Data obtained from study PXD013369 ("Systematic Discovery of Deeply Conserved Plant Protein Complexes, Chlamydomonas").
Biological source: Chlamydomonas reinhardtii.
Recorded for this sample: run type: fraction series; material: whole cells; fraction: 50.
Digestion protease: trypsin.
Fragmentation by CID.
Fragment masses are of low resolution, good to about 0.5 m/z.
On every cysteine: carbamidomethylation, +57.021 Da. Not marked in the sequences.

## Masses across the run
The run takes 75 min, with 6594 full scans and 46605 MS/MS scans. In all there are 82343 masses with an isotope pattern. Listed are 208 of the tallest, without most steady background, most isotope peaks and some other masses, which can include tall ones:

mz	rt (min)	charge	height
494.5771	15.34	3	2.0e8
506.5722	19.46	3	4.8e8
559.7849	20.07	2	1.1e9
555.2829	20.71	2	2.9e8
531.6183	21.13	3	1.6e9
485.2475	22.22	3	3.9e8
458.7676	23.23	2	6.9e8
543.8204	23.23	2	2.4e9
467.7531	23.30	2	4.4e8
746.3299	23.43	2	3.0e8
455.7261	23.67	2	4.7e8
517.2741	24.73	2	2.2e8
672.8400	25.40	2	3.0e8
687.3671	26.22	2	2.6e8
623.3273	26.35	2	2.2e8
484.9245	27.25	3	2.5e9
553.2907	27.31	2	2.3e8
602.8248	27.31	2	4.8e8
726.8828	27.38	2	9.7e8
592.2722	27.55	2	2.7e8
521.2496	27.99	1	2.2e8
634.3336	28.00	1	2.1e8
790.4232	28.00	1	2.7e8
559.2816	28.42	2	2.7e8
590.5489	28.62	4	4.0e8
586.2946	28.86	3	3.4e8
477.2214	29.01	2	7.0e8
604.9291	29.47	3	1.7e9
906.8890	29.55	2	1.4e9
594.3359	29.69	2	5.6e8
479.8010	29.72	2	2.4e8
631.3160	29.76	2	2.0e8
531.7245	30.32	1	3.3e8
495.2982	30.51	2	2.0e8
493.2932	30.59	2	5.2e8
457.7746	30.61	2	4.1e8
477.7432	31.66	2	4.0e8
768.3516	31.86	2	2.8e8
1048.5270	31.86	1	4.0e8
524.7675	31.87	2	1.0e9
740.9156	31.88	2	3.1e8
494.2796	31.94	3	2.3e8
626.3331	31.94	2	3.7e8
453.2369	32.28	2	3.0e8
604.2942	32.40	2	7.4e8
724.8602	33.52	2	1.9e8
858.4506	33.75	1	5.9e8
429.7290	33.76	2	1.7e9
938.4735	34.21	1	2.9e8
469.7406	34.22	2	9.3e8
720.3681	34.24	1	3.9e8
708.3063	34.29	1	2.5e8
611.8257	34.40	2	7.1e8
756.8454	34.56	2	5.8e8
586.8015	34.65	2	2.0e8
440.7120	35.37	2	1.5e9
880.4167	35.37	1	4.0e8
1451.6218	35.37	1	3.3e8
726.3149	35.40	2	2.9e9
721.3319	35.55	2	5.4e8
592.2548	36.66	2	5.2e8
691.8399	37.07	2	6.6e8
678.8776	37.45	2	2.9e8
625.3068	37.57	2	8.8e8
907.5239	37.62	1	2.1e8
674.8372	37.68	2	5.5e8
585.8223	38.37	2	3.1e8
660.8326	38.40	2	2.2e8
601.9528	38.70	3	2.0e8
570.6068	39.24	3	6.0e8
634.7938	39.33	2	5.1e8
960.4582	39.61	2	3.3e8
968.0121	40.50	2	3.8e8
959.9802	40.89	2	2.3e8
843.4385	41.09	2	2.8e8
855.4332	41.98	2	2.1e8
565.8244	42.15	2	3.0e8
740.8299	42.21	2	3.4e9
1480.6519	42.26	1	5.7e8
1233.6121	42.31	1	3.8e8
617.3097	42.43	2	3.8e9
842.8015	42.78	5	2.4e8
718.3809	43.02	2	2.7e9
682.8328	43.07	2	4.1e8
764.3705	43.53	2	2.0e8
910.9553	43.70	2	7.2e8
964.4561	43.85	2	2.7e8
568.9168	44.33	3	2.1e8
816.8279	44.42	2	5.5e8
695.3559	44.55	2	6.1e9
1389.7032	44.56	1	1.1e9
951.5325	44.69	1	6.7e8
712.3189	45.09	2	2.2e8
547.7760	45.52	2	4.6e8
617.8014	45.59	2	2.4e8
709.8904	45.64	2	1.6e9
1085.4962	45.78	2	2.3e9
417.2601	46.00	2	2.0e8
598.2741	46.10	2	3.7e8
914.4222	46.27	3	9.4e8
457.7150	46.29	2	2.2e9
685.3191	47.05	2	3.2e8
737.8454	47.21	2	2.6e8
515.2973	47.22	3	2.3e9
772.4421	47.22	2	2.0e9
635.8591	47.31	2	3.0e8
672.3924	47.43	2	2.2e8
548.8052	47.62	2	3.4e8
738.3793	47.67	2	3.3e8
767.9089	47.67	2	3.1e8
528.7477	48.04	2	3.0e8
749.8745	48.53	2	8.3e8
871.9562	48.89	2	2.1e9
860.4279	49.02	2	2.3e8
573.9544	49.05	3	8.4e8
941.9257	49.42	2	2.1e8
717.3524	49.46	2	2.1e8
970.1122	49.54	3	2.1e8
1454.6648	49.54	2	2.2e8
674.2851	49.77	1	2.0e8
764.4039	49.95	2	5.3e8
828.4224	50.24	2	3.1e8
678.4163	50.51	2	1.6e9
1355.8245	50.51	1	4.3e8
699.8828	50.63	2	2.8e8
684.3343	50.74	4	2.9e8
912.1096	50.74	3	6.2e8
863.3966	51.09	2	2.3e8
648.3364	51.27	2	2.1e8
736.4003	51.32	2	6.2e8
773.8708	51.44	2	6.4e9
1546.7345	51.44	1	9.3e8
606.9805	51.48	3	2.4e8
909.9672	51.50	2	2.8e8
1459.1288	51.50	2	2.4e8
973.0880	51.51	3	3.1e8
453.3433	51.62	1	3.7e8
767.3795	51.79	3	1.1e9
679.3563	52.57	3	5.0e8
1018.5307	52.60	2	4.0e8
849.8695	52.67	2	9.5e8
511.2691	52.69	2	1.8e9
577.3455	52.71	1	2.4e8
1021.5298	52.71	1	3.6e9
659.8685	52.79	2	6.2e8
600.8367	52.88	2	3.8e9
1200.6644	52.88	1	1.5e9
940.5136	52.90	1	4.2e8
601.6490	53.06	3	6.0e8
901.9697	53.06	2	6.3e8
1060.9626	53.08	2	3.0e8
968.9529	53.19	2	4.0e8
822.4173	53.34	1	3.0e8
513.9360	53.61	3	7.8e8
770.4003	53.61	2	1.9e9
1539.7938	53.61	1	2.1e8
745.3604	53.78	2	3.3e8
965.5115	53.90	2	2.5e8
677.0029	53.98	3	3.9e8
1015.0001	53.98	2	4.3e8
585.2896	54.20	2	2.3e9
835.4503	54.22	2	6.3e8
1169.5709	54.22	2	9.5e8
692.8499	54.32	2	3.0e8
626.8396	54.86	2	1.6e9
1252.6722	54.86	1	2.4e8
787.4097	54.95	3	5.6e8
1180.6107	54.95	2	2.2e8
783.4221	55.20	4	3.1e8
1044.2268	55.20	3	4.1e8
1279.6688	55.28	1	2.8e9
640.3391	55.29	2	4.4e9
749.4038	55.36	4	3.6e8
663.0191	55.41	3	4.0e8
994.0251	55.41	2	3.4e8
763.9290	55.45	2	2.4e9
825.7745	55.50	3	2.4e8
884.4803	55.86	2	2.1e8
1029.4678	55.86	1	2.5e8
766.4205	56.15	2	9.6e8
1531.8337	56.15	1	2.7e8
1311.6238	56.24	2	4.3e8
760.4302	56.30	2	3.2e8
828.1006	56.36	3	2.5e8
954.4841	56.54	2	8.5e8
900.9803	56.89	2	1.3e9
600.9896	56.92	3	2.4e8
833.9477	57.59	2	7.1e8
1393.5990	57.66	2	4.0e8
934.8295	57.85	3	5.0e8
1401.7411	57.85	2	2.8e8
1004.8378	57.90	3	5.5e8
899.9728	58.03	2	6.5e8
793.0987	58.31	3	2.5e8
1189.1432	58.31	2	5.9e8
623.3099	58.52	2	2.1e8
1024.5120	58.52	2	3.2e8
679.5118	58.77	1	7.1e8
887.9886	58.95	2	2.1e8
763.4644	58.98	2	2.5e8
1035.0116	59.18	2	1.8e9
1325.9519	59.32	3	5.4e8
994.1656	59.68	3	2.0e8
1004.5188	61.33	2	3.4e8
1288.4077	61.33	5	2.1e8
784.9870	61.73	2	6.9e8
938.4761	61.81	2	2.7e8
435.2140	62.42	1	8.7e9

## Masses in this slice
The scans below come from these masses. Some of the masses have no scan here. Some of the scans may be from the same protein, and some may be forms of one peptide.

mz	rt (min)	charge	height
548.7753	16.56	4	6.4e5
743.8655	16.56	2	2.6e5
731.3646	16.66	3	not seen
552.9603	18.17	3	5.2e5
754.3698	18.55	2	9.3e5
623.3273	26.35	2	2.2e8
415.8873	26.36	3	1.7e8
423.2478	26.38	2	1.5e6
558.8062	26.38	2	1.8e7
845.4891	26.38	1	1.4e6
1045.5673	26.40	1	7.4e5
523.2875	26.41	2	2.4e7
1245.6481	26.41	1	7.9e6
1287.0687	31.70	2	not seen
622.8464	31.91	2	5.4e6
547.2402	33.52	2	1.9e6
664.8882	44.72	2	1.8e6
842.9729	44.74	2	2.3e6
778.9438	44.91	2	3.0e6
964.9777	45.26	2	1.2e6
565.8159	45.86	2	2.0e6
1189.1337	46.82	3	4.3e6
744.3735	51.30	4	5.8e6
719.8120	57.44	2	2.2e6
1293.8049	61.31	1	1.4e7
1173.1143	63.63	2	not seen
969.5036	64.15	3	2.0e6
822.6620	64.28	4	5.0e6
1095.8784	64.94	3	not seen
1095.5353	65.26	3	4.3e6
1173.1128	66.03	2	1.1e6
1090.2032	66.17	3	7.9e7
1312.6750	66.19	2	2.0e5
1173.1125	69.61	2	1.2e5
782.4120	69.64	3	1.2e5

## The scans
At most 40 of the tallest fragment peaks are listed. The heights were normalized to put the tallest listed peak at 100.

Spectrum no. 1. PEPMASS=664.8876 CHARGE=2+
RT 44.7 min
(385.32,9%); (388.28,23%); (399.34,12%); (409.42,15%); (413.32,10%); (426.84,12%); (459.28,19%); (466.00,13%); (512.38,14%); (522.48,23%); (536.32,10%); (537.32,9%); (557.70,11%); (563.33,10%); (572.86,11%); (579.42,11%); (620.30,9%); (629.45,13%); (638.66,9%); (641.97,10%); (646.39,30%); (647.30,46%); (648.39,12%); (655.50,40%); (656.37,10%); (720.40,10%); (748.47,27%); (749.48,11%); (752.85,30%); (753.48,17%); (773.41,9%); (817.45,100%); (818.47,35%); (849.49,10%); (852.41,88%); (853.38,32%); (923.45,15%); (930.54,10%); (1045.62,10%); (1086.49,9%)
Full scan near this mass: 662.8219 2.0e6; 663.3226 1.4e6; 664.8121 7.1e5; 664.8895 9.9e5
Top hit: ALVDLPPTHPIR
Estimated probability: 99%
From: 14-3-3-like protein (P52908)
Interpreted peaks: y3 385.32, y4 522.48, y6 720.40, y7 817.45, y7(2+) 409.42, y8 930.54, y8(2+) 466.00, y9 1045.62, y10(2+) 572.86, y11(2+) 629.45, b4 399.34, b5 512.38, prec-H2O(2+) 655.50, y7 M+1 818.47

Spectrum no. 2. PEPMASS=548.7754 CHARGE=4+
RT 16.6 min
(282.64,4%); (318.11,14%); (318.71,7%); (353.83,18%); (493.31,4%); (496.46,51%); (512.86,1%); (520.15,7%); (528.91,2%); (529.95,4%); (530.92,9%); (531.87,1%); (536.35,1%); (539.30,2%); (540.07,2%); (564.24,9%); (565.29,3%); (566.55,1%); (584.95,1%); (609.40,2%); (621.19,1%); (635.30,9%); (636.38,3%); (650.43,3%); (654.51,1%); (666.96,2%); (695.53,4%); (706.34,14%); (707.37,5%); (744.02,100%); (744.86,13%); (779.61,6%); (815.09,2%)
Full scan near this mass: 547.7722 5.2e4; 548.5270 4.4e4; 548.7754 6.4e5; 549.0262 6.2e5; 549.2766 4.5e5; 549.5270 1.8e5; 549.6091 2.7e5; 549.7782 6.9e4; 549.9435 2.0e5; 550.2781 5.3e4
Top hit: HAAAAAAAAPGDGGGGAEVAGSATKR
Estimated probability: 90%
From: Cyclin-like domain-containing protein (CHLRE_14g632783v5, A0A2K3CYT7)
Interpreted peaks: y15(2+) 666.96, y16(2+) 695.53, y17(2+) 744.02, y17(3+) 496.46, y18(2+) 779.61, y18(3+) 520.15, b6 493.31, b7 564.24, b7(2+) 282.64, b8 635.30, b8(2+) 318.11, b9 706.34, b9(2+) 353.83, b7 M+1 565.29, b8 M+1 636.38, b9 M+1 707.37

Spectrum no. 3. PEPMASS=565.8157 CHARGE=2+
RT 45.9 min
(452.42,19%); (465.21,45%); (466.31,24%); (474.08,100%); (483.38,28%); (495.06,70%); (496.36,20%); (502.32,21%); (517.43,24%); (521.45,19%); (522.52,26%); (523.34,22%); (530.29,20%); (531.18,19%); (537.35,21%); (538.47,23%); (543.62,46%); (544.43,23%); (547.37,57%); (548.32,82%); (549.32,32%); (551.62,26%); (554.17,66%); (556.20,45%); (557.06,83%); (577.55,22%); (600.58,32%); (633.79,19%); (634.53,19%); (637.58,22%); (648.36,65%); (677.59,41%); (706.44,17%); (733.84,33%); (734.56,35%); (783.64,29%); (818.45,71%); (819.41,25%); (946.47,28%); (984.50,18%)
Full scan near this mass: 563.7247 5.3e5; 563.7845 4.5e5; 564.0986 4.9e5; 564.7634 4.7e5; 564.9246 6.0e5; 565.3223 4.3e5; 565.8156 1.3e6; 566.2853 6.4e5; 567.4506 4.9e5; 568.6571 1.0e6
Top hit: ALQGLMQELK
Estimated probability: 99%
From: Cyclin-like domain-containing protein (CHLRE_14g632783v5, A0A2K3CYT7)
Interpreted peaks: y4 517.43, y5 648.36, y7 818.45, y8 946.47, y8(2+) 474.08, y9(2+) 530.29, b5 483.38, b9 984.50, prec-H2O(2+) 557.06, y7 M+1 819.41

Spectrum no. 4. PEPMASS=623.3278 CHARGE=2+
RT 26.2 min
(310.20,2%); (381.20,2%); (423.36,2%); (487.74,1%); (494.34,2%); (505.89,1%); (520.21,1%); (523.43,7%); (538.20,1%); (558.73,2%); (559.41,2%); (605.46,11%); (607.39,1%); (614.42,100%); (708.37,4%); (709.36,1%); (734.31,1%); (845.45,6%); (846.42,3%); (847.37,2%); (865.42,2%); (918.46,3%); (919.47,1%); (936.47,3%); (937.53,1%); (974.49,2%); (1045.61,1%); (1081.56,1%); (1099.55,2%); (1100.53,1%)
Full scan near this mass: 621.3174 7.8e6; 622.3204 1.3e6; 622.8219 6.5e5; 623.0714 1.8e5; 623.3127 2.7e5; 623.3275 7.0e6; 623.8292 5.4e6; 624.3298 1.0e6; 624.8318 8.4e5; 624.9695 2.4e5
Top hit: EAAEHTLLAYK
Estimated probability: 99%
From: 14-3-3-like protein (P52908)
Interpreted peaks: y2 310.20, y3 381.20, y6 708.37, y7 845.45, y9(2+) 523.43, y10(2+) 558.73, b5 538.20, b8 865.42, b9 936.47, b9-H2O 918.46, prec-H2O(2+) 614.42, y6 M+1 709.36, y7 M+1 846.42, b9-H2O M+1 919.47, b9 M+1 937.53

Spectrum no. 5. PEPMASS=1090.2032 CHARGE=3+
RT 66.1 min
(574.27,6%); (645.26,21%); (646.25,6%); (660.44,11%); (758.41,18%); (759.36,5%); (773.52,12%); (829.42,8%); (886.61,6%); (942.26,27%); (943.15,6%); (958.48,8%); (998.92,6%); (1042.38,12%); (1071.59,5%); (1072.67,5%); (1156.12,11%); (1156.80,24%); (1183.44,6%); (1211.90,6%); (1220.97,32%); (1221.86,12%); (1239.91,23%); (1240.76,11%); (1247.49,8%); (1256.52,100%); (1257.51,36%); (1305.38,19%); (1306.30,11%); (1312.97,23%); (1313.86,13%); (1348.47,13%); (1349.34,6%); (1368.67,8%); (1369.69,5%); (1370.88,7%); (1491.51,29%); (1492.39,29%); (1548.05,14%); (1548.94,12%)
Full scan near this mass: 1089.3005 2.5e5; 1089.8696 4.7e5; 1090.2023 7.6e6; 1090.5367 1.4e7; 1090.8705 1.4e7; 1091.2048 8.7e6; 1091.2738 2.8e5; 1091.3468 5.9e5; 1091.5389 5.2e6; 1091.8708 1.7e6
Top hit: [Gln->pyro-Glu]-QAFDEAIAELDSLGEESYKDSTLIMQLLR
Estimated probability: 99%
From: 14-3-3-like protein (P52908)
Interpreted peaks: y5 660.44, y6 773.52, y7 886.61, y16(2+) 942.26, y17(2+) 998.92, y18(2+) 1042.38, y20(2+) 1156.12, y21(2+) 1220.97, y22(2+) 1256.52, y23(2+) 1312.97, y24(2+) 1348.47, b5 574.27, b6 645.26, b7 758.41, b8 829.42, b9 958.48, b10 1071.59, b24(2+) 1305.38, b25(2+) 1370.88, b27(2+) 1491.51, b28(2+) 1548.05, y21-H2O(2+) 1211.90, b13-H2O 1368.67, b6 M+1 646.25, b7 M+1 759.36

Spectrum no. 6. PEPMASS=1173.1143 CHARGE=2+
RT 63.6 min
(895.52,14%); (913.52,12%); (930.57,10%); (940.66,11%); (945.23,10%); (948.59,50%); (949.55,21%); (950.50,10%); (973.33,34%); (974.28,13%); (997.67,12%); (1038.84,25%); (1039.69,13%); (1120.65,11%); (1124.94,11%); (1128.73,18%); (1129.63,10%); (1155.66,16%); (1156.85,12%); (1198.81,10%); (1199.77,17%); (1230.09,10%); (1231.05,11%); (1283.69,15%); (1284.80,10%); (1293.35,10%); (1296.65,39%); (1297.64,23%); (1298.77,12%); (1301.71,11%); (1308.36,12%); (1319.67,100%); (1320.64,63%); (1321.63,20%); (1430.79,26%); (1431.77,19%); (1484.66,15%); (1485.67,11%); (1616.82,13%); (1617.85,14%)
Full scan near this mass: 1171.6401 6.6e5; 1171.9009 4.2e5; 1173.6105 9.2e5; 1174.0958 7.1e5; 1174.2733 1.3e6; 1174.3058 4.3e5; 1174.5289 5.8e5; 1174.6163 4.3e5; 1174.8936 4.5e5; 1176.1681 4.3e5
Top hit: LGLALNFSVFYYEILNSPER
Estimated probability: 60%
From: 14-3-3-like protein (P52908), if the peptide is right
Interpreted peaks: y9 1120.65, y10 1283.69, y11 1430.79, y13 1616.82, y10 M+1 1284.80, y11 M+1 1431.77, y13 M+1 1617.85

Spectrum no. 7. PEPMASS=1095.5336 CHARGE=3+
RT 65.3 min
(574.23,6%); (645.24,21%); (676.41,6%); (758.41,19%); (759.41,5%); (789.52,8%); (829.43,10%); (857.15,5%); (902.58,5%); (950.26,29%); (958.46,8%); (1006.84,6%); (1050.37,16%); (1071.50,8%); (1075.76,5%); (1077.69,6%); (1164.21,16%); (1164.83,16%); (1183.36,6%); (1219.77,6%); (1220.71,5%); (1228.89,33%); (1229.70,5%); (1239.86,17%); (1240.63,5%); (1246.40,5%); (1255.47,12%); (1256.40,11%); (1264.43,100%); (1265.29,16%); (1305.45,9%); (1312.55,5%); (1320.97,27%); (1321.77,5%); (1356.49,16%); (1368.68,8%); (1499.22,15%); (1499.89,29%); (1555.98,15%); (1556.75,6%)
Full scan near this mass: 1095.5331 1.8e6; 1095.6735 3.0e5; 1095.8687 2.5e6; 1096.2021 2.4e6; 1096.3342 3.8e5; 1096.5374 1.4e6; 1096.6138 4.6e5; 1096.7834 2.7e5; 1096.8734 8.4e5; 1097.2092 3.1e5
Compared with scan 5, this peptide measures about 15.99 Da heavier. Recurring here: scan 5's b5, b6, b7, b8, b9, b10 and b24(2+). Shifted by that mass, divided by the ion's charge: that scan's b27(2+) to 1499.22, b28(2+) to 1555.98, y5 to 676.41, y6 to 789.52, y7 to 902.58.
Top hit: [Gln->pyro-Glu]-QAFDEAIAELDSLGEESYKDSTLIM[Oxidation]QLLR
Estimated probability: 99%
From: 14-3-3-like protein (P52908)
Interpreted peaks: y5 676.41, y6 789.52, y7 902.58, y14(2+) 857.15, y16(2+) 950.26, y17(2+) 1006.84, y18(2+) 1050.37, y20(2+) 1164.21, y21(2+) 1228.89, y22(2+) 1264.43, y23(2+) 1320.97, y24(2+) 1356.49, b5 574.23, b6 645.24, b7 758.41, b8 829.43, b9 958.46, b10 1071.50, b24(2+) 1305.45, b27(2+) 1499.22, b28(2+) 1555.98, y21-H2O(2+) 1219.77, b13-H2O 1368.68, b23-H2O(2+) 1239.86, b7 M+1 759.41

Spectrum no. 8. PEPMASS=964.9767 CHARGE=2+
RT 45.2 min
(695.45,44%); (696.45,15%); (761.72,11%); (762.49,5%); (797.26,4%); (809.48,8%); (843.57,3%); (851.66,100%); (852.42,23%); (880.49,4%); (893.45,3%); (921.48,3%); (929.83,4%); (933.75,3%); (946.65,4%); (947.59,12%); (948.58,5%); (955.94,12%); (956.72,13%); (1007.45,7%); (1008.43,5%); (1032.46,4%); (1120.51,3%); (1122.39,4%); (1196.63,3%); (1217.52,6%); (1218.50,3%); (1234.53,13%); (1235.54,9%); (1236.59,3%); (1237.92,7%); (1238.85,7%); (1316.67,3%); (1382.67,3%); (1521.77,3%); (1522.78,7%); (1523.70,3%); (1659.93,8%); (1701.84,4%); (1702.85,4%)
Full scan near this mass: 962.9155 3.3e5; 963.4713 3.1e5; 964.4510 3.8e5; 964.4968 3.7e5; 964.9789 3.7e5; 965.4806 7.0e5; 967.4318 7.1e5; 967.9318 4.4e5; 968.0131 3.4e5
Top hit: QVPGMTCQFANPPVQVR
Estimated probability: 90%
From: threonine synthase (CHLRE_10g451900v5, A8HZZ1)
Interpreted peaks: y6 695.45, y7 809.48, y8 880.49, y15 1701.84, y15(2+) 851.66, b10 1120.51, b11 1234.53, b9-NH3 1032.46, b11-NH3 1217.52, prec-H2O(2+) 955.94, prec-NH3(2+) 956.72, y6 M+1 696.45, b11-NH3 M+1 1218.50, b11 M+1 1235.54, y15 M+1 1702.85

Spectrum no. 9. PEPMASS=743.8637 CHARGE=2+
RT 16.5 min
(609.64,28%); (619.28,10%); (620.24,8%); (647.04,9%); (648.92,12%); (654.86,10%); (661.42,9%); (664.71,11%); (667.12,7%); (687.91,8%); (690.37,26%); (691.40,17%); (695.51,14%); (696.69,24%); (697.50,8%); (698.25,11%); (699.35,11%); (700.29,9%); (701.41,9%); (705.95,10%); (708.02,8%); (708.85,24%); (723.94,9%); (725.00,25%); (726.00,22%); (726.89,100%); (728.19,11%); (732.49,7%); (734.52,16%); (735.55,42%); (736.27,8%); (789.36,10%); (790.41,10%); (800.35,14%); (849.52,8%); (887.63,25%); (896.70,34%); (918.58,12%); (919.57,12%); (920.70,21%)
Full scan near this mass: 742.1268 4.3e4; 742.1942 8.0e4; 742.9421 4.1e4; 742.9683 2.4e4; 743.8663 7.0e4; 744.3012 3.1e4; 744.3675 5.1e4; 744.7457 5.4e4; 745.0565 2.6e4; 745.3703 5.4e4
Top hit: PGDGGGGAEVAGSATKR
Estimated probability: 85%
From: Cyclin-like domain-containing protein (CHLRE_14g632783v5, A0A2K3CYT7)
Interpreted peaks: y6 619.28, y7 690.37, y8 789.36, y9 918.58, y15(2+) 667.12, b9 698.25

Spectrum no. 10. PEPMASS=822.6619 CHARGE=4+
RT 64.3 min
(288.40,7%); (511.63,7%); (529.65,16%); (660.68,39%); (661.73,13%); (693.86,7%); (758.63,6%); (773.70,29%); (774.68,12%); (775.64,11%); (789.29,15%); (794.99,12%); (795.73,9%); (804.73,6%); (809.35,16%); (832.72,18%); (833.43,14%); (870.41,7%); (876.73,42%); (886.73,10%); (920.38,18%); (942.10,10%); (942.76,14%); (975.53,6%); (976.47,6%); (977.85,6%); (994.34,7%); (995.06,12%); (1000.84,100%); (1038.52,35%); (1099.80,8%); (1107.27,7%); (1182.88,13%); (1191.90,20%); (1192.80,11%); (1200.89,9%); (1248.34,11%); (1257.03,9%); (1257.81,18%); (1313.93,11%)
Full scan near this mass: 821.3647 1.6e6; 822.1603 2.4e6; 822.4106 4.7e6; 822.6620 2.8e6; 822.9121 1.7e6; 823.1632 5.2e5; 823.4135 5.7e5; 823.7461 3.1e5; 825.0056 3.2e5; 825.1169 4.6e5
Top hit: QAFDEAIAELDSLGEESYKDSTLIMQLLR via the M+2 peak
Estimated probability: 90%
From: 14-3-3-like protein (P52908)
Interpreted peaks: y2 288.40, y4 529.65, y5 660.68, y6 773.70, y7 886.73, y16(2+) 942.10, y19(2+) 1099.80, b9 975.53, b15(2+) 795.73, b22(2+) 1200.89, b24(2+) 1313.93, y4-H2O 511.63, b7-NH3 758.63, b22-H2O(2+) 1191.90, y5 M+1 661.73, y6 M+1 774.68

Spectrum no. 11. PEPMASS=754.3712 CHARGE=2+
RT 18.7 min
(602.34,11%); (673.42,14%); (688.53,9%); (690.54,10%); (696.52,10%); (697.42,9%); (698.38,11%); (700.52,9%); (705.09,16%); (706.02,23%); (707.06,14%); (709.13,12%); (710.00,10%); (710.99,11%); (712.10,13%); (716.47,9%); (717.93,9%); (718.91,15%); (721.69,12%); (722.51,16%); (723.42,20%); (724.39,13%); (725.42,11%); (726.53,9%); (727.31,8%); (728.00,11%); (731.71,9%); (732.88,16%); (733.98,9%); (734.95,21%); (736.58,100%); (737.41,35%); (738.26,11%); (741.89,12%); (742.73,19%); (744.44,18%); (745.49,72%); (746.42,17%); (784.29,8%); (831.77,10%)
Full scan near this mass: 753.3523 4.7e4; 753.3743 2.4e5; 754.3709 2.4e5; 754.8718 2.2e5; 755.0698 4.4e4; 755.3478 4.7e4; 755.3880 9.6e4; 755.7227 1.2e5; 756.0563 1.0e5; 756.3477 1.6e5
Top hit: no peptide assigned

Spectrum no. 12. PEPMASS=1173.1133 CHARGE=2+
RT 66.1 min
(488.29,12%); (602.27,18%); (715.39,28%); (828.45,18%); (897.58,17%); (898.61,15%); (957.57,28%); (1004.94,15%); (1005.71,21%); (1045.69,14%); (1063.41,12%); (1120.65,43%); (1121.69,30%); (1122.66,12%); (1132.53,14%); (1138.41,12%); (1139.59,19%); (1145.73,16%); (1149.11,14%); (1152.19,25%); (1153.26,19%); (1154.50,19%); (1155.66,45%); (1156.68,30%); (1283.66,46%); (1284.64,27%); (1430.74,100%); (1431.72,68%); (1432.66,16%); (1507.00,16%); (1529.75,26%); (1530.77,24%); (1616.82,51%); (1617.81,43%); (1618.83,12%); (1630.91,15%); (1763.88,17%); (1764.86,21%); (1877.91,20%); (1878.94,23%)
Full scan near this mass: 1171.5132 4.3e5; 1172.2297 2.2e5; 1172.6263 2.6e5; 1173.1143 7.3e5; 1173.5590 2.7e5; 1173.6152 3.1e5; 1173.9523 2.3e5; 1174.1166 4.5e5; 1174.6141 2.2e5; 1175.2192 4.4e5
Top hit: LGLALNFSVFYYEILNSPER
Estimated probability: 99%
From: 14-3-3-like protein (P52908)
Interpreted peaks: y4 488.29, y5 602.27, y6 715.39, y7 828.45, y8 957.57, y9 1120.65, y10 1283.66, y11 1430.74, y12 1529.75, y13 1616.82, y14 1763.88, y15 1877.91, b14 1630.91, b9-H2O 897.58, b10-NH3 1045.69, y9 M+1 1121.69, y10 M+1 1284.64, y11 M+1 1431.72, y12 M+1 1530.77, y13 M+1 1617.81, y14 M+1 1764.86, y15 M+1 1878.94

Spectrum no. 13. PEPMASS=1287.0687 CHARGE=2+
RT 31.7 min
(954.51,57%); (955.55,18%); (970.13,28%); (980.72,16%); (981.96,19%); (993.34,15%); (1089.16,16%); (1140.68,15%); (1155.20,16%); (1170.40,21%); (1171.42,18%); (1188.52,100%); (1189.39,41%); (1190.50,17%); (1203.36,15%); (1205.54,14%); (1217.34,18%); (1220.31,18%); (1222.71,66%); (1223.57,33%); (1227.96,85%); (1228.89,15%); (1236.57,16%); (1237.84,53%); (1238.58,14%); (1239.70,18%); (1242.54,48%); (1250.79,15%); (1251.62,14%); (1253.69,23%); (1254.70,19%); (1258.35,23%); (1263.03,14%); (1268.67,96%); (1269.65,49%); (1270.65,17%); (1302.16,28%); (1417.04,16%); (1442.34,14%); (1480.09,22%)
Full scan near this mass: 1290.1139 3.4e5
Top hit: unassigned

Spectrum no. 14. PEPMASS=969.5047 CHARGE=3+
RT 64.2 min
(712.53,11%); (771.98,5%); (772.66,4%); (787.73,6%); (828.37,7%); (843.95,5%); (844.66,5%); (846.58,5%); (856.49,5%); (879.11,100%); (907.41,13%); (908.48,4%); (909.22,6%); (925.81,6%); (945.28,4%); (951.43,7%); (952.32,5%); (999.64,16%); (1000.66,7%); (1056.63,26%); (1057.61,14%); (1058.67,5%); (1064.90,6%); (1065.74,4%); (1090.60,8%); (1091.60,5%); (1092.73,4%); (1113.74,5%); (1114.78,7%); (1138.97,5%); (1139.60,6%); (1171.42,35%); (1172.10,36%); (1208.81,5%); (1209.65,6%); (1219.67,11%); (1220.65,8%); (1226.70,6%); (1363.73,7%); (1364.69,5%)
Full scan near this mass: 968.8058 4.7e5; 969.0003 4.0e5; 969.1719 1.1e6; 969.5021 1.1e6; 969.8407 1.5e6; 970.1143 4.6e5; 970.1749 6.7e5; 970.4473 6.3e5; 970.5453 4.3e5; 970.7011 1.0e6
Top hit: ASFGALDALMLSDAPLLYGPAQMAAAALR via the M+1 peak
Estimated probability: 60%
From: Cyclin-like domain-containing protein (CHLRE_14g632783v5, A0A2K3CYT7), if the peptide is right
Interpreted peaks: y10 999.64, y11 1056.63, y12 1219.67, y15(2+) 771.98, b9 846.58, b11 1090.60, b14 1363.73, b17(2+) 843.95, y23-H2O(2+) 1171.42, y10 M+1 1000.66, y11 M+1 1057.61, b11 M+1 1091.60, y12 M+1 1220.65, b14 M+1 1364.69

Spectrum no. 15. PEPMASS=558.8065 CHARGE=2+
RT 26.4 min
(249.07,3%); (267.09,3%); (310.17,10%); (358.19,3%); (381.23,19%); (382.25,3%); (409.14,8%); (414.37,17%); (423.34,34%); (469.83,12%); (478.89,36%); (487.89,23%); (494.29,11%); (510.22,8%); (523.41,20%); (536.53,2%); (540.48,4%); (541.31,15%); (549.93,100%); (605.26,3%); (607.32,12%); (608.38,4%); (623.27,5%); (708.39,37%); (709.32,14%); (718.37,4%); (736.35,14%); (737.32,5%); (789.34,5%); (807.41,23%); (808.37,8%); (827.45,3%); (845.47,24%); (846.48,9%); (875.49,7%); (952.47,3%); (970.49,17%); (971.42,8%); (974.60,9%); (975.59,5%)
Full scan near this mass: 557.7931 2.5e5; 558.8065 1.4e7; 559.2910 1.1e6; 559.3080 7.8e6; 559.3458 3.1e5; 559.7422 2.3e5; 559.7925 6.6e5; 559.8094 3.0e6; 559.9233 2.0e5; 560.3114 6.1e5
Relative to scan 4, this peptide measures about 129.04 Da lighter. The two peak together, so the shorter may have broken off the longer in the ion source. Recurring here: scan 4's y2, y3, y6, y7 and y9(2+). Shifted by that mass: that scan's b5 to 409.14 (b4 here), b8 to 736.35 (b7 here), b9 to 807.41 (b8 here).
Top hit: AAEHTLLAYK
Estimated probability: 99%
From: 14-3-3-like protein (P52908)
Interpreted peaks: y2 310.17, y3 381.23, y4 494.29, y5 607.32, y6 708.39, y7 845.47, y7(2+) 423.34, y8 974.60, y8(2+) 487.89, y9(2+) 523.41, b4 409.14, b5 510.22, b6 623.27, b7 736.35, b8 807.41, b9 970.49, y7-H2O 827.45, y7-H2O(2+) 414.37, y8-H2O(2+) 478.89, b6-H2O 605.26, b7-H2O 718.37, b8-H2O 789.34, b9-H2O 952.47, prec-H2O(2+) 549.93, y3 M+1 382.25, y5 M+1 608.38, y6 M+1 709.32, b7 M+1 737.32, b8 M+1 808.37, y7 M+1 846.48, b9 M+1 971.42, y8 M+1 975.59

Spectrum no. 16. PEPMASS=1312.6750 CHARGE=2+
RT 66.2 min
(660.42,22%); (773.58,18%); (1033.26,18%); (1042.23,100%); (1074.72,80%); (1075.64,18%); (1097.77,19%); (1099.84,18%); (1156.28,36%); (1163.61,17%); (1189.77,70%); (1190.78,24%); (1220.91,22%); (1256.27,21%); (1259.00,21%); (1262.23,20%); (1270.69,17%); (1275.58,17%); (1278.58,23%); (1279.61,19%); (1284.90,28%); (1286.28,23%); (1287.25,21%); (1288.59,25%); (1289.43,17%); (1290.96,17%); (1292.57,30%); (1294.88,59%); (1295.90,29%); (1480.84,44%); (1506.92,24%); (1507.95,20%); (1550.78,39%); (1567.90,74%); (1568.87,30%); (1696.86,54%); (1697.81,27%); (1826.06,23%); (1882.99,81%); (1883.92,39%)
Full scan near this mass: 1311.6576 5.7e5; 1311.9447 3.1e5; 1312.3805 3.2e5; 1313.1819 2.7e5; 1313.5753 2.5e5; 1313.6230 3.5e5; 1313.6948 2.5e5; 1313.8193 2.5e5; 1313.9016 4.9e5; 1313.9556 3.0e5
Compared with scan 5, the neutral mass is about 644.25 Da lighter. Recurring here: that scan's y5, y6, y18(2+), y20(2+), y21(2+) and y22(2+).
Top hit: IAELDSLGEESYKDSTLIMQLLR
Estimated probability: 99%
From: 14-3-3-like protein (P52908)
Interpreted peaks: y5 660.42, y6 773.58, y9 1074.72, y10 1189.77, y12 1480.84, y13 1567.90, y14 1696.86, y15 1826.06, y16 1882.99, y18(2+) 1042.23, y19(2+) 1099.84, y20(2+) 1156.28, y21(2+) 1220.91, y22(2+) 1256.27, b14 1550.78, y18-H2O(2+) 1033.26, y9 M+1 1075.64, y10 M+1 1190.78, y13 M+1 1568.87, y14 M+1 1697.81, y16 M+1 1883.92

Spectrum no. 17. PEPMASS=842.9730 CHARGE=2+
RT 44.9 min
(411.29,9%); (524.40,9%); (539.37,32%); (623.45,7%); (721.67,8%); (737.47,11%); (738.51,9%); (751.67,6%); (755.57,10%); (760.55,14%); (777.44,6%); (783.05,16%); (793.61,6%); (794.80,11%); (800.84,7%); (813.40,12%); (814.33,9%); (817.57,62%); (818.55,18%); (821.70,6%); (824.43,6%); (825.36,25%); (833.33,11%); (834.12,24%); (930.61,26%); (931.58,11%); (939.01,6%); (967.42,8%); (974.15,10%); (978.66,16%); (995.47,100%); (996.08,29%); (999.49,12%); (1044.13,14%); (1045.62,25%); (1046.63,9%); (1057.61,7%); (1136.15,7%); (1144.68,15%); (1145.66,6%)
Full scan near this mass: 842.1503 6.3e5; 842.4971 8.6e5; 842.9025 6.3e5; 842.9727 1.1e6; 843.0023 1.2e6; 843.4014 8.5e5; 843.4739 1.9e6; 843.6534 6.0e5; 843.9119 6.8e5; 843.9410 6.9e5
Compared with scan 1, this peptide measures about 356.17 Da heavier. The two peak together, so the shorter may have broken off the longer in the ion source. Shared peaks include that scan's y7, y8 and y9. Moved by the same mass: scan 1's b4 to 755.57 (b7 here).
Top hit: QDIALVDLPPTHPIR
Estimated probability: 90%
From: 14-3-3-like protein (P52908)
Interpreted peaks: y7 817.57, y8 930.61, y9 1045.62, y10 1144.68, y13(2+) 721.67, b7 755.57, b4-NH3 411.29, b5-NH3 524.40, b7-H2O 737.47, prec-H2O(2+) 834.12, y7 M+1 818.55, y8 M+1 931.58, y9 M+1 1046.63

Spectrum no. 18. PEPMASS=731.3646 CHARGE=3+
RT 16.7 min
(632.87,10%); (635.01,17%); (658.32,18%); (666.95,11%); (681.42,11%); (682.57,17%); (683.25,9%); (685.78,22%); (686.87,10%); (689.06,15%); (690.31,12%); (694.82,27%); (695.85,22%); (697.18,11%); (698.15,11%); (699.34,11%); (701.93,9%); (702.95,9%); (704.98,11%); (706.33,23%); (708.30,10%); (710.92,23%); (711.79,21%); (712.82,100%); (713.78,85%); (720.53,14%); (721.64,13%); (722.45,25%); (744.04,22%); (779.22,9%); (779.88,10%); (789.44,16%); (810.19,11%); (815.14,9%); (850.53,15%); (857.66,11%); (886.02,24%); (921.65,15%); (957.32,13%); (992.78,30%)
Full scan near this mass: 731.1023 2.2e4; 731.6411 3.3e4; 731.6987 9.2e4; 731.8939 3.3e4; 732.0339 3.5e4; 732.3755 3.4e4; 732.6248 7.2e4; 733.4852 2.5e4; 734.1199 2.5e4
The same neutral mass as scan 2, in a different charge state and at about the same time. The peaks in common include that scan's b9, y15(2+) and y17(2+).
Top hit: HAAAAAAAAPGDGGGGAEVAGSATKR
Estimated probability: 90%
From: Cyclin-like domain-containing protein (CHLRE_14g632783v5, A0A2K3CYT7)
Interpreted peaks: y7 690.31, y8 789.44, y15(2+) 666.95, y17(2+) 744.04, y19(2+) 815.14, y22(2+) 921.65, b9 706.33, y20(2+) or b22-H2O(2+) 850.53, y21(2+) or b23-H2O(2+) 886.02

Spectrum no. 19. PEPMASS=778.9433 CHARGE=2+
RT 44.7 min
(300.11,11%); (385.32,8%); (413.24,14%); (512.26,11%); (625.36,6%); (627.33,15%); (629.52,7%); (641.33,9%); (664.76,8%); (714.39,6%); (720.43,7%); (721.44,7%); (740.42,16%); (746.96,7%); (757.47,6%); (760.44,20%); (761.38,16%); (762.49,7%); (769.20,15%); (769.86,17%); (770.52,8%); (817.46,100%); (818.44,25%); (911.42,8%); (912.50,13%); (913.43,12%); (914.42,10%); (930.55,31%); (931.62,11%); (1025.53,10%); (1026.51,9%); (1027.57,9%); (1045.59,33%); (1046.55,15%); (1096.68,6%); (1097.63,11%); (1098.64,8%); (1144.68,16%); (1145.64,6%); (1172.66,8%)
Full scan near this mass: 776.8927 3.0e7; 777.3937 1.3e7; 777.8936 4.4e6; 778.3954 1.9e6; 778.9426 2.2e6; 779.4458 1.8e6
Compared with scan 17, this peptide measures about 128.06 Da lighter. The peaks in common include scan 17's y7, y8, y9 and y10. Moved by the same mass: that scan's b7 to 627.33 (b6 here).
Top hit: DIALVDLPPTHPIR
Estimated probability: 99%
From: 14-3-3-like protein (P52908)
Interpreted peaks: y6 720.43, y7 817.46, y8 930.55, y9 1045.59, y10 1144.68, y11(2+) 629.52, y12(2+) 664.76, b3 300.11, b4 413.24, b5 512.26, b6 627.33, b7 740.42, b11 1172.66, y8-H2O 912.50, y9-H2O 1027.57, prec-H2O(2+) 769.86, y7 M+1 818.44, y8 M+1 931.62, y9 M+1 1046.55, y10 M+1 1145.64

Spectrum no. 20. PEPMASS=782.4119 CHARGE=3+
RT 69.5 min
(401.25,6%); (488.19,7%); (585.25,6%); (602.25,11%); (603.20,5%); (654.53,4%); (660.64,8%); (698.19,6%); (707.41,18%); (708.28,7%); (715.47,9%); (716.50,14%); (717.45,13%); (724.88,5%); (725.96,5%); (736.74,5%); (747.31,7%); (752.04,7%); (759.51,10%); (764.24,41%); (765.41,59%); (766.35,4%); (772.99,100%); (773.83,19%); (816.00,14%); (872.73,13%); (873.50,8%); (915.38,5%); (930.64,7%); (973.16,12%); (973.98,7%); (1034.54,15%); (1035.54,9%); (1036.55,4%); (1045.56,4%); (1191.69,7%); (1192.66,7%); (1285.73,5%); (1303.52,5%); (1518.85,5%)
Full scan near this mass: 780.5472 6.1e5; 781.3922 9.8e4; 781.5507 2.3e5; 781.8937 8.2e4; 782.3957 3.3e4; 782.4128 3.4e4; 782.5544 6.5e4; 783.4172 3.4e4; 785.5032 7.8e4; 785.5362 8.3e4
The same neutral mass as scan 12, in a different charge state, but 3 min later. The peaks in common include scan 12's y4, y5 and y6.
Top hit: LGLALNFSVFYYEILNSPER
Estimated probability: 90%
From: 14-3-3-like protein (P52908)
Interpreted peaks: y3 401.25, y4 488.19, y5 602.25, y6 715.47, y12(2+) 765.41, b9 915.38, b13(2+) 759.51, b14(2+) 816.00, b15(2+) 872.73, b17(2+) 973.16, y5-NH3 585.25, y15-H2O(2+) 930.64, b10-NH3 1045.56, y5 M+1 603.20

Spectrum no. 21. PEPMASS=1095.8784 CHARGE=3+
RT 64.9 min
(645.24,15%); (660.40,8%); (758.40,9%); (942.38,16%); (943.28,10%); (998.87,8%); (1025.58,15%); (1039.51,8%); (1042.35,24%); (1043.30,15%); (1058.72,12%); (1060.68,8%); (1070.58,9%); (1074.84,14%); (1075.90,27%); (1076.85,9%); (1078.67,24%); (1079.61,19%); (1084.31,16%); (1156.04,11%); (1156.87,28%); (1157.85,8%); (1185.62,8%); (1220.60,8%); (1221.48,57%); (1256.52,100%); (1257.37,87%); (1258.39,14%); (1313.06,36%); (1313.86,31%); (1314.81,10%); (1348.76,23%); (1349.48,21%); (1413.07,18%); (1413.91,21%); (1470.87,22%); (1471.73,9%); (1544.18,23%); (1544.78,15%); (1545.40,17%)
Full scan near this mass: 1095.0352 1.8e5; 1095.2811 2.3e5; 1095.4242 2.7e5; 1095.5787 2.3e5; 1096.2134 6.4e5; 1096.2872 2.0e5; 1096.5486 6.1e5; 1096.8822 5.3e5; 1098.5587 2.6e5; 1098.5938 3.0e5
Relative to scan 5, the neutral mass is about 17.03 Da heavier. The peaks in common include scan 5's y5, y17(2+), y18(2+), y20(2+), y21(2+), y22(2+) and y23(2+).
Top hit: QAFDEAIAELDSLGEESYKDSTLIMQLLR
Estimated probability: 90%
From: 14-3-3-like protein (P52908)
Interpreted peaks: y5 660.40, y9 1074.84, y17(2+) 998.87, y18(2+) 1042.35, y20(2+) 1156.04, y21(2+) 1220.60, y22(2+) 1256.52, y23(2+) 1313.06, y25(2+) 1413.07, y27(2+) 1544.18, b6-NH3 645.24, b7-NH3 758.40, b10-H2O 1070.58, b11-H2O 1185.62, a10 1060.68, y16(2+) or y25(3+) 942.38

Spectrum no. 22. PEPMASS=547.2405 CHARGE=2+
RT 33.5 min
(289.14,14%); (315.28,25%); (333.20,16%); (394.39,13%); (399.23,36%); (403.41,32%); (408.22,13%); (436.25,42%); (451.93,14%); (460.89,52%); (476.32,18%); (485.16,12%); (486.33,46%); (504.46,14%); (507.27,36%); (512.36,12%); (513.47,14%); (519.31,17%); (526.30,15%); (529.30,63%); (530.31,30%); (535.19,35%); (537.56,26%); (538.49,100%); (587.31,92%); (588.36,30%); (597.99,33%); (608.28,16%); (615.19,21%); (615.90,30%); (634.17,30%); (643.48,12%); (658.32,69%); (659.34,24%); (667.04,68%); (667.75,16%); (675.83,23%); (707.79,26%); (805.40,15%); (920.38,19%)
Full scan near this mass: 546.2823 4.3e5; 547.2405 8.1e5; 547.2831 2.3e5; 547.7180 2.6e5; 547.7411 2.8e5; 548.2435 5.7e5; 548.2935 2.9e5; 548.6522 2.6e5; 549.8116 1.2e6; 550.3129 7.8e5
Top hit: [Acetyl]-MDFATSSHR
Estimated probability: 99%
From: Cyclin-like domain-containing protein (CHLRE_14g632783v5, A0A2K3CYT7)
Interpreted peaks: y3 399.23, y4 486.33, y5 587.31, y6 658.32, y7 805.40, y7(2+) 403.41, y8 920.38, y8(2+) 460.89, b2 289.14, b3 436.25, b4 507.27, b5 608.28, a3 408.22, prec-H2O(2+) 538.49, y5 M+1 588.36, y6 M+1 659.34

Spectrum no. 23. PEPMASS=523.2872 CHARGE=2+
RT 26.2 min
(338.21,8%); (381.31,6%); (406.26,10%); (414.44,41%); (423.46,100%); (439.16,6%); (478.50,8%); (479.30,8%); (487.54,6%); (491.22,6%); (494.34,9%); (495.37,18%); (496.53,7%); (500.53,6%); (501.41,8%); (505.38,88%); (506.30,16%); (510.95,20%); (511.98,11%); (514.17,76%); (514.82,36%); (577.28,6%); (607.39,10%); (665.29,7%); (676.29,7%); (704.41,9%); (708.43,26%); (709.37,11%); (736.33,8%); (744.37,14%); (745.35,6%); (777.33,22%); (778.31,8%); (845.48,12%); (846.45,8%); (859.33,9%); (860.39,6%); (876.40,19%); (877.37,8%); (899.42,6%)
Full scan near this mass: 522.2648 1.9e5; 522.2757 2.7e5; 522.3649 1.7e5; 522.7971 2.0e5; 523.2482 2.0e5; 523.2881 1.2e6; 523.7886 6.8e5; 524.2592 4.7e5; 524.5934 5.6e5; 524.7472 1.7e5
Compared with scan 15, this peptide measures about 71.04 Da lighter. The two peak together, so the shorter may have broken off the longer in the ion source. Recurring here: scan 15's y3, y4, y5, y6, y7 and y7(2+). Moved by the same mass: that scan's b4 to 338.21 (b3 here), b5 to 439.16 (b4 here), b7 to 665.29 (b6 here), b8 to 736.33 (b7 here), b9 to 899.42 (b8 here).
Top hit: AEHTLLAYK
Estimated probability: 99%
From: 14-3-3-like protein (P52908)
Interpreted peaks: y3 381.31, y4 494.34, y5 607.39, y6 708.43, y7 845.48, y7(2+) 423.46, b3 338.21, b4 439.16, b6 665.29, b7 736.33, b8 899.42, y7-H2O(2+) 414.44, prec-H2O(2+) 514.17, y6 M+1 709.37, y7 M+1 846.45

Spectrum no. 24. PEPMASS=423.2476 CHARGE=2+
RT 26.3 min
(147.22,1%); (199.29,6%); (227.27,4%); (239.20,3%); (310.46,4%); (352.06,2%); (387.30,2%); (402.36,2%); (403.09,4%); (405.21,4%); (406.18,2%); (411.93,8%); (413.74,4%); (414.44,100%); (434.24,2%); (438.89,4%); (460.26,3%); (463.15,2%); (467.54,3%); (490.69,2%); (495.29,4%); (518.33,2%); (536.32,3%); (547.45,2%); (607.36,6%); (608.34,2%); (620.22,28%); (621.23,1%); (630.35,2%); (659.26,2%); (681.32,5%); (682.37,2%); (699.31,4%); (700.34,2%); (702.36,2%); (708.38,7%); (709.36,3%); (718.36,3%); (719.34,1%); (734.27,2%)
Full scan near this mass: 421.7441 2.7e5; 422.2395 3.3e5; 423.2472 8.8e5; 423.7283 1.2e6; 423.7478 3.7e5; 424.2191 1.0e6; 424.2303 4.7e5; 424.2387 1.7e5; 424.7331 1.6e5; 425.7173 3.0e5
Compared with scan 23, this peptide measures about 200.08 Da lighter. The two peak together, so the shorter may have broken off the longer in the ion source. The peaks in common include that scan's y5 and y6. Shifted by that mass: scan 23's b4 to 239.20 (b2 here), b7 to 536.32 (b5 here), b8 to 699.31 (b6 here).
Top hit: HTLLAYK
Estimated probability: 95%
From: 14-3-3-like protein (P52908)
Interpreted peaks: y5 607.36, y6 708.38, b2 239.20, b5 536.32, b6 699.31, b6-H2O 681.32, prec-H2O(2+) 414.44, y5 M+1 608.34, b6-H2O M+1 682.37, b6 M+1 700.34, y6 M+1 709.36

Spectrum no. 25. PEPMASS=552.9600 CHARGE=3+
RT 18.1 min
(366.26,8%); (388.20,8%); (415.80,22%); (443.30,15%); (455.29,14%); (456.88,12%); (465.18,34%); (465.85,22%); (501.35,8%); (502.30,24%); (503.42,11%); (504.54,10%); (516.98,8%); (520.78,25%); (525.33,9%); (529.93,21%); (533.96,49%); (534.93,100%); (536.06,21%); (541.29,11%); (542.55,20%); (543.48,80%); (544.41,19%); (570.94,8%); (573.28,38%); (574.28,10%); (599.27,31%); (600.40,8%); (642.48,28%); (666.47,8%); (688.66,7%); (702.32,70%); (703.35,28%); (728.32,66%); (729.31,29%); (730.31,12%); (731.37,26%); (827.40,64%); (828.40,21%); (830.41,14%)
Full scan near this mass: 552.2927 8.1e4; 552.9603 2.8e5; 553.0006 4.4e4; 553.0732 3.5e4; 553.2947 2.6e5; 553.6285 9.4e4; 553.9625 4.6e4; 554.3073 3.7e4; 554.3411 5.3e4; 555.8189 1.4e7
Top hit: RVEVDEVKEANAAAR
Estimated probability: 99%
From: Cyclin-like domain-containing protein (CHLRE_14g632783v5, A0A2K3CYT7)
Interpreted peaks: y4 388.20, y5 502.30, y6 573.28, y7 702.32, y8 830.41, y8(2+) 415.80, y9(2+) 465.18, y10(2+) 529.93, b5 599.27, b6 728.32, b7 827.40, b9-H2O(2+) 533.96, y5 M+1 503.42, y6 M+1 574.28, b5 M+1 600.40, y7 M+1 703.35, b6 M+1 729.31, b7 M+1 828.40

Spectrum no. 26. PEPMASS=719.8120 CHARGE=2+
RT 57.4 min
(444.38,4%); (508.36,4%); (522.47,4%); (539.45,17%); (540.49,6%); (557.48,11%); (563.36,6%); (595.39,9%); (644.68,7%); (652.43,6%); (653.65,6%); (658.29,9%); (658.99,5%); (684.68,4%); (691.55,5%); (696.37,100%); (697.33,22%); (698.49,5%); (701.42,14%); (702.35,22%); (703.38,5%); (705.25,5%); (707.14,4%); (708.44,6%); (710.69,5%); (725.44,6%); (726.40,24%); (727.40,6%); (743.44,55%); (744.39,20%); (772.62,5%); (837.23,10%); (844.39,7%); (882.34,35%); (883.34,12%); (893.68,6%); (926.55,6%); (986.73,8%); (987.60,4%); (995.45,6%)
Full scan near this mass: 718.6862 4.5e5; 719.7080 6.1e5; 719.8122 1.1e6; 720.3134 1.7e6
Top hit: DNLTLWTSDMQD
Estimated probability: 85%
From: 14-3-3-like protein (P52908)
Interpreted peaks: y4 508.36, y5 595.39, y6 696.37, y7 882.34, y8 995.45, b4 444.38, b5 557.48, b6 743.44, b7 844.39, b5-H2O 539.45, b6-H2O 725.44, b6-NH3 726.40, y6 M+1 697.33, b6-NH3 M+1 727.40, b6 M+1 744.39, y7 M+1 883.34

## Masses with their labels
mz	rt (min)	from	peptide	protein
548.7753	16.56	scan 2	HAAAAAAAAPGDGGGGAEVAGSATKR	Cyclin-like domain-containing protein (A0A2K3CYT7)
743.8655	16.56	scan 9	PGDGGGGAEVAGSATKR	Cyclin-like domain-containing protein (A0A2K3CYT7)
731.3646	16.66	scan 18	HAAAAAAAAPGDGGGGAEVAGSATKR	Cyclin-like domain-containing protein (A0A2K3CYT7)
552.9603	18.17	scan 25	RVEVDEVKEANAAAR	Cyclin-like domain-containing protein (A0A2K3CYT7)
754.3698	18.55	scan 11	no label	-
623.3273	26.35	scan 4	EAAEHTLLAYK	14-3-3-like protein (P52908)
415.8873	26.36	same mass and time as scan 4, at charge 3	EAAEHTLLAYK	14-3-3-like protein (P52908)
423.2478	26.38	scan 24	HTLLAYK	14-3-3-like protein (P52908)
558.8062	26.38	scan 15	AAEHTLLAYK	14-3-3-like protein (P52908)
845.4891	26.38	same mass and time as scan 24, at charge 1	HTLLAYK	14-3-3-like protein (P52908)
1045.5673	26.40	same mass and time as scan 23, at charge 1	AEHTLLAYK	14-3-3-like protein (P52908)
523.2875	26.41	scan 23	AEHTLLAYK	14-3-3-like protein (P52908)
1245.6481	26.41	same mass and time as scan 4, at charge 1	EAAEHTLLAYK	14-3-3-like protein (P52908)
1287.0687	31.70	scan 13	no label	-
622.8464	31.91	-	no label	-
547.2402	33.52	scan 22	[Acetyl]-MDFATSSHR	Cyclin-like domain-containing protein (A0A2K3CYT7)
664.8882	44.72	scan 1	ALVDLPPTHPIR	14-3-3-like protein (P52908)
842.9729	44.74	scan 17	QDIALVDLPPTHPIR	14-3-3-like protein (P52908)
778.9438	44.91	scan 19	DIALVDLPPTHPIR	14-3-3-like protein (P52908)
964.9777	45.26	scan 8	QVPGMTCQFANPPVQVR	threonine synthase (A8HZZ1)
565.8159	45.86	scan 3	ALQGLMQELK	Cyclin-like domain-containing protein (A0A2K3CYT7)
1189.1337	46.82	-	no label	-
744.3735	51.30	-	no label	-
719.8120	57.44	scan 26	DNLTLWTSDMQD	14-3-3-like protein (P52908)
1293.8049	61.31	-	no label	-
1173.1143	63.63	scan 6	LGLALNFSVFYYEILNSPER (uncertain)	14-3-3-like protein (P52908), if the peptide is right
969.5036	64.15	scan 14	ASFGALDALMLSDAPLLYGPAQMAAAALR via the M+1 peak (uncertain)	Cyclin-like domain-containing protein (A0A2K3CYT7), if the peptide is right
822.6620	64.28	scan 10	QAFDEAIAELDSLGEESYKDSTLIMQLLR via the M+2 peak	14-3-3-like protein (P52908)
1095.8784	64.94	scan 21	QAFDEAIAELDSLGEESYKDSTLIMQLLR	14-3-3-like protein (P52908)
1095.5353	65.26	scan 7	[Gln->pyro-Glu]-QAFDEAIAELDSLGEESYKDSTLIM[Oxidation]QLLR	14-3-3-like protein (P52908)
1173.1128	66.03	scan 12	LGLALNFSVFYYEILNSPER	14-3-3-like protein (P52908)
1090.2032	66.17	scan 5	[Gln->pyro-Glu]-QAFDEAIAELDSLGEESYKDSTLIMQLLR	14-3-3-like protein (P52908)
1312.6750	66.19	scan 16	IAELDSLGEESYKDSTLIMQLLR	14-3-3-like protein (P52908)
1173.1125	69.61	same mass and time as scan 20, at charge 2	LGLALNFSVFYYEILNSPER	14-3-3-like protein (P52908)
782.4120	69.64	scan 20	LGLALNFSVFYYEILNSPER	14-3-3-like protein (P52908)

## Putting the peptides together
- Scans 1, 4, 5, 7, 10, 12, 15, 16, 17, 19, 20, 21, 23, 24 and 26: 11 peptides of 14-3-3-like protein (P52908). These scans cover residues 146-156, 159-193 and 200-240 of its 259 residues. Scan 6 may belong here too.
- Scans 2, 3, 9, 18, 22 and 25: 5 peptides of Cyclin-like domain-containing protein (CHLRE_14g632783v5, A0A2K3CYT7). These scans cover residues 1-9, 39-64, 180-189 and 347-361 of its 425 residues. Scan 14 may belong here too.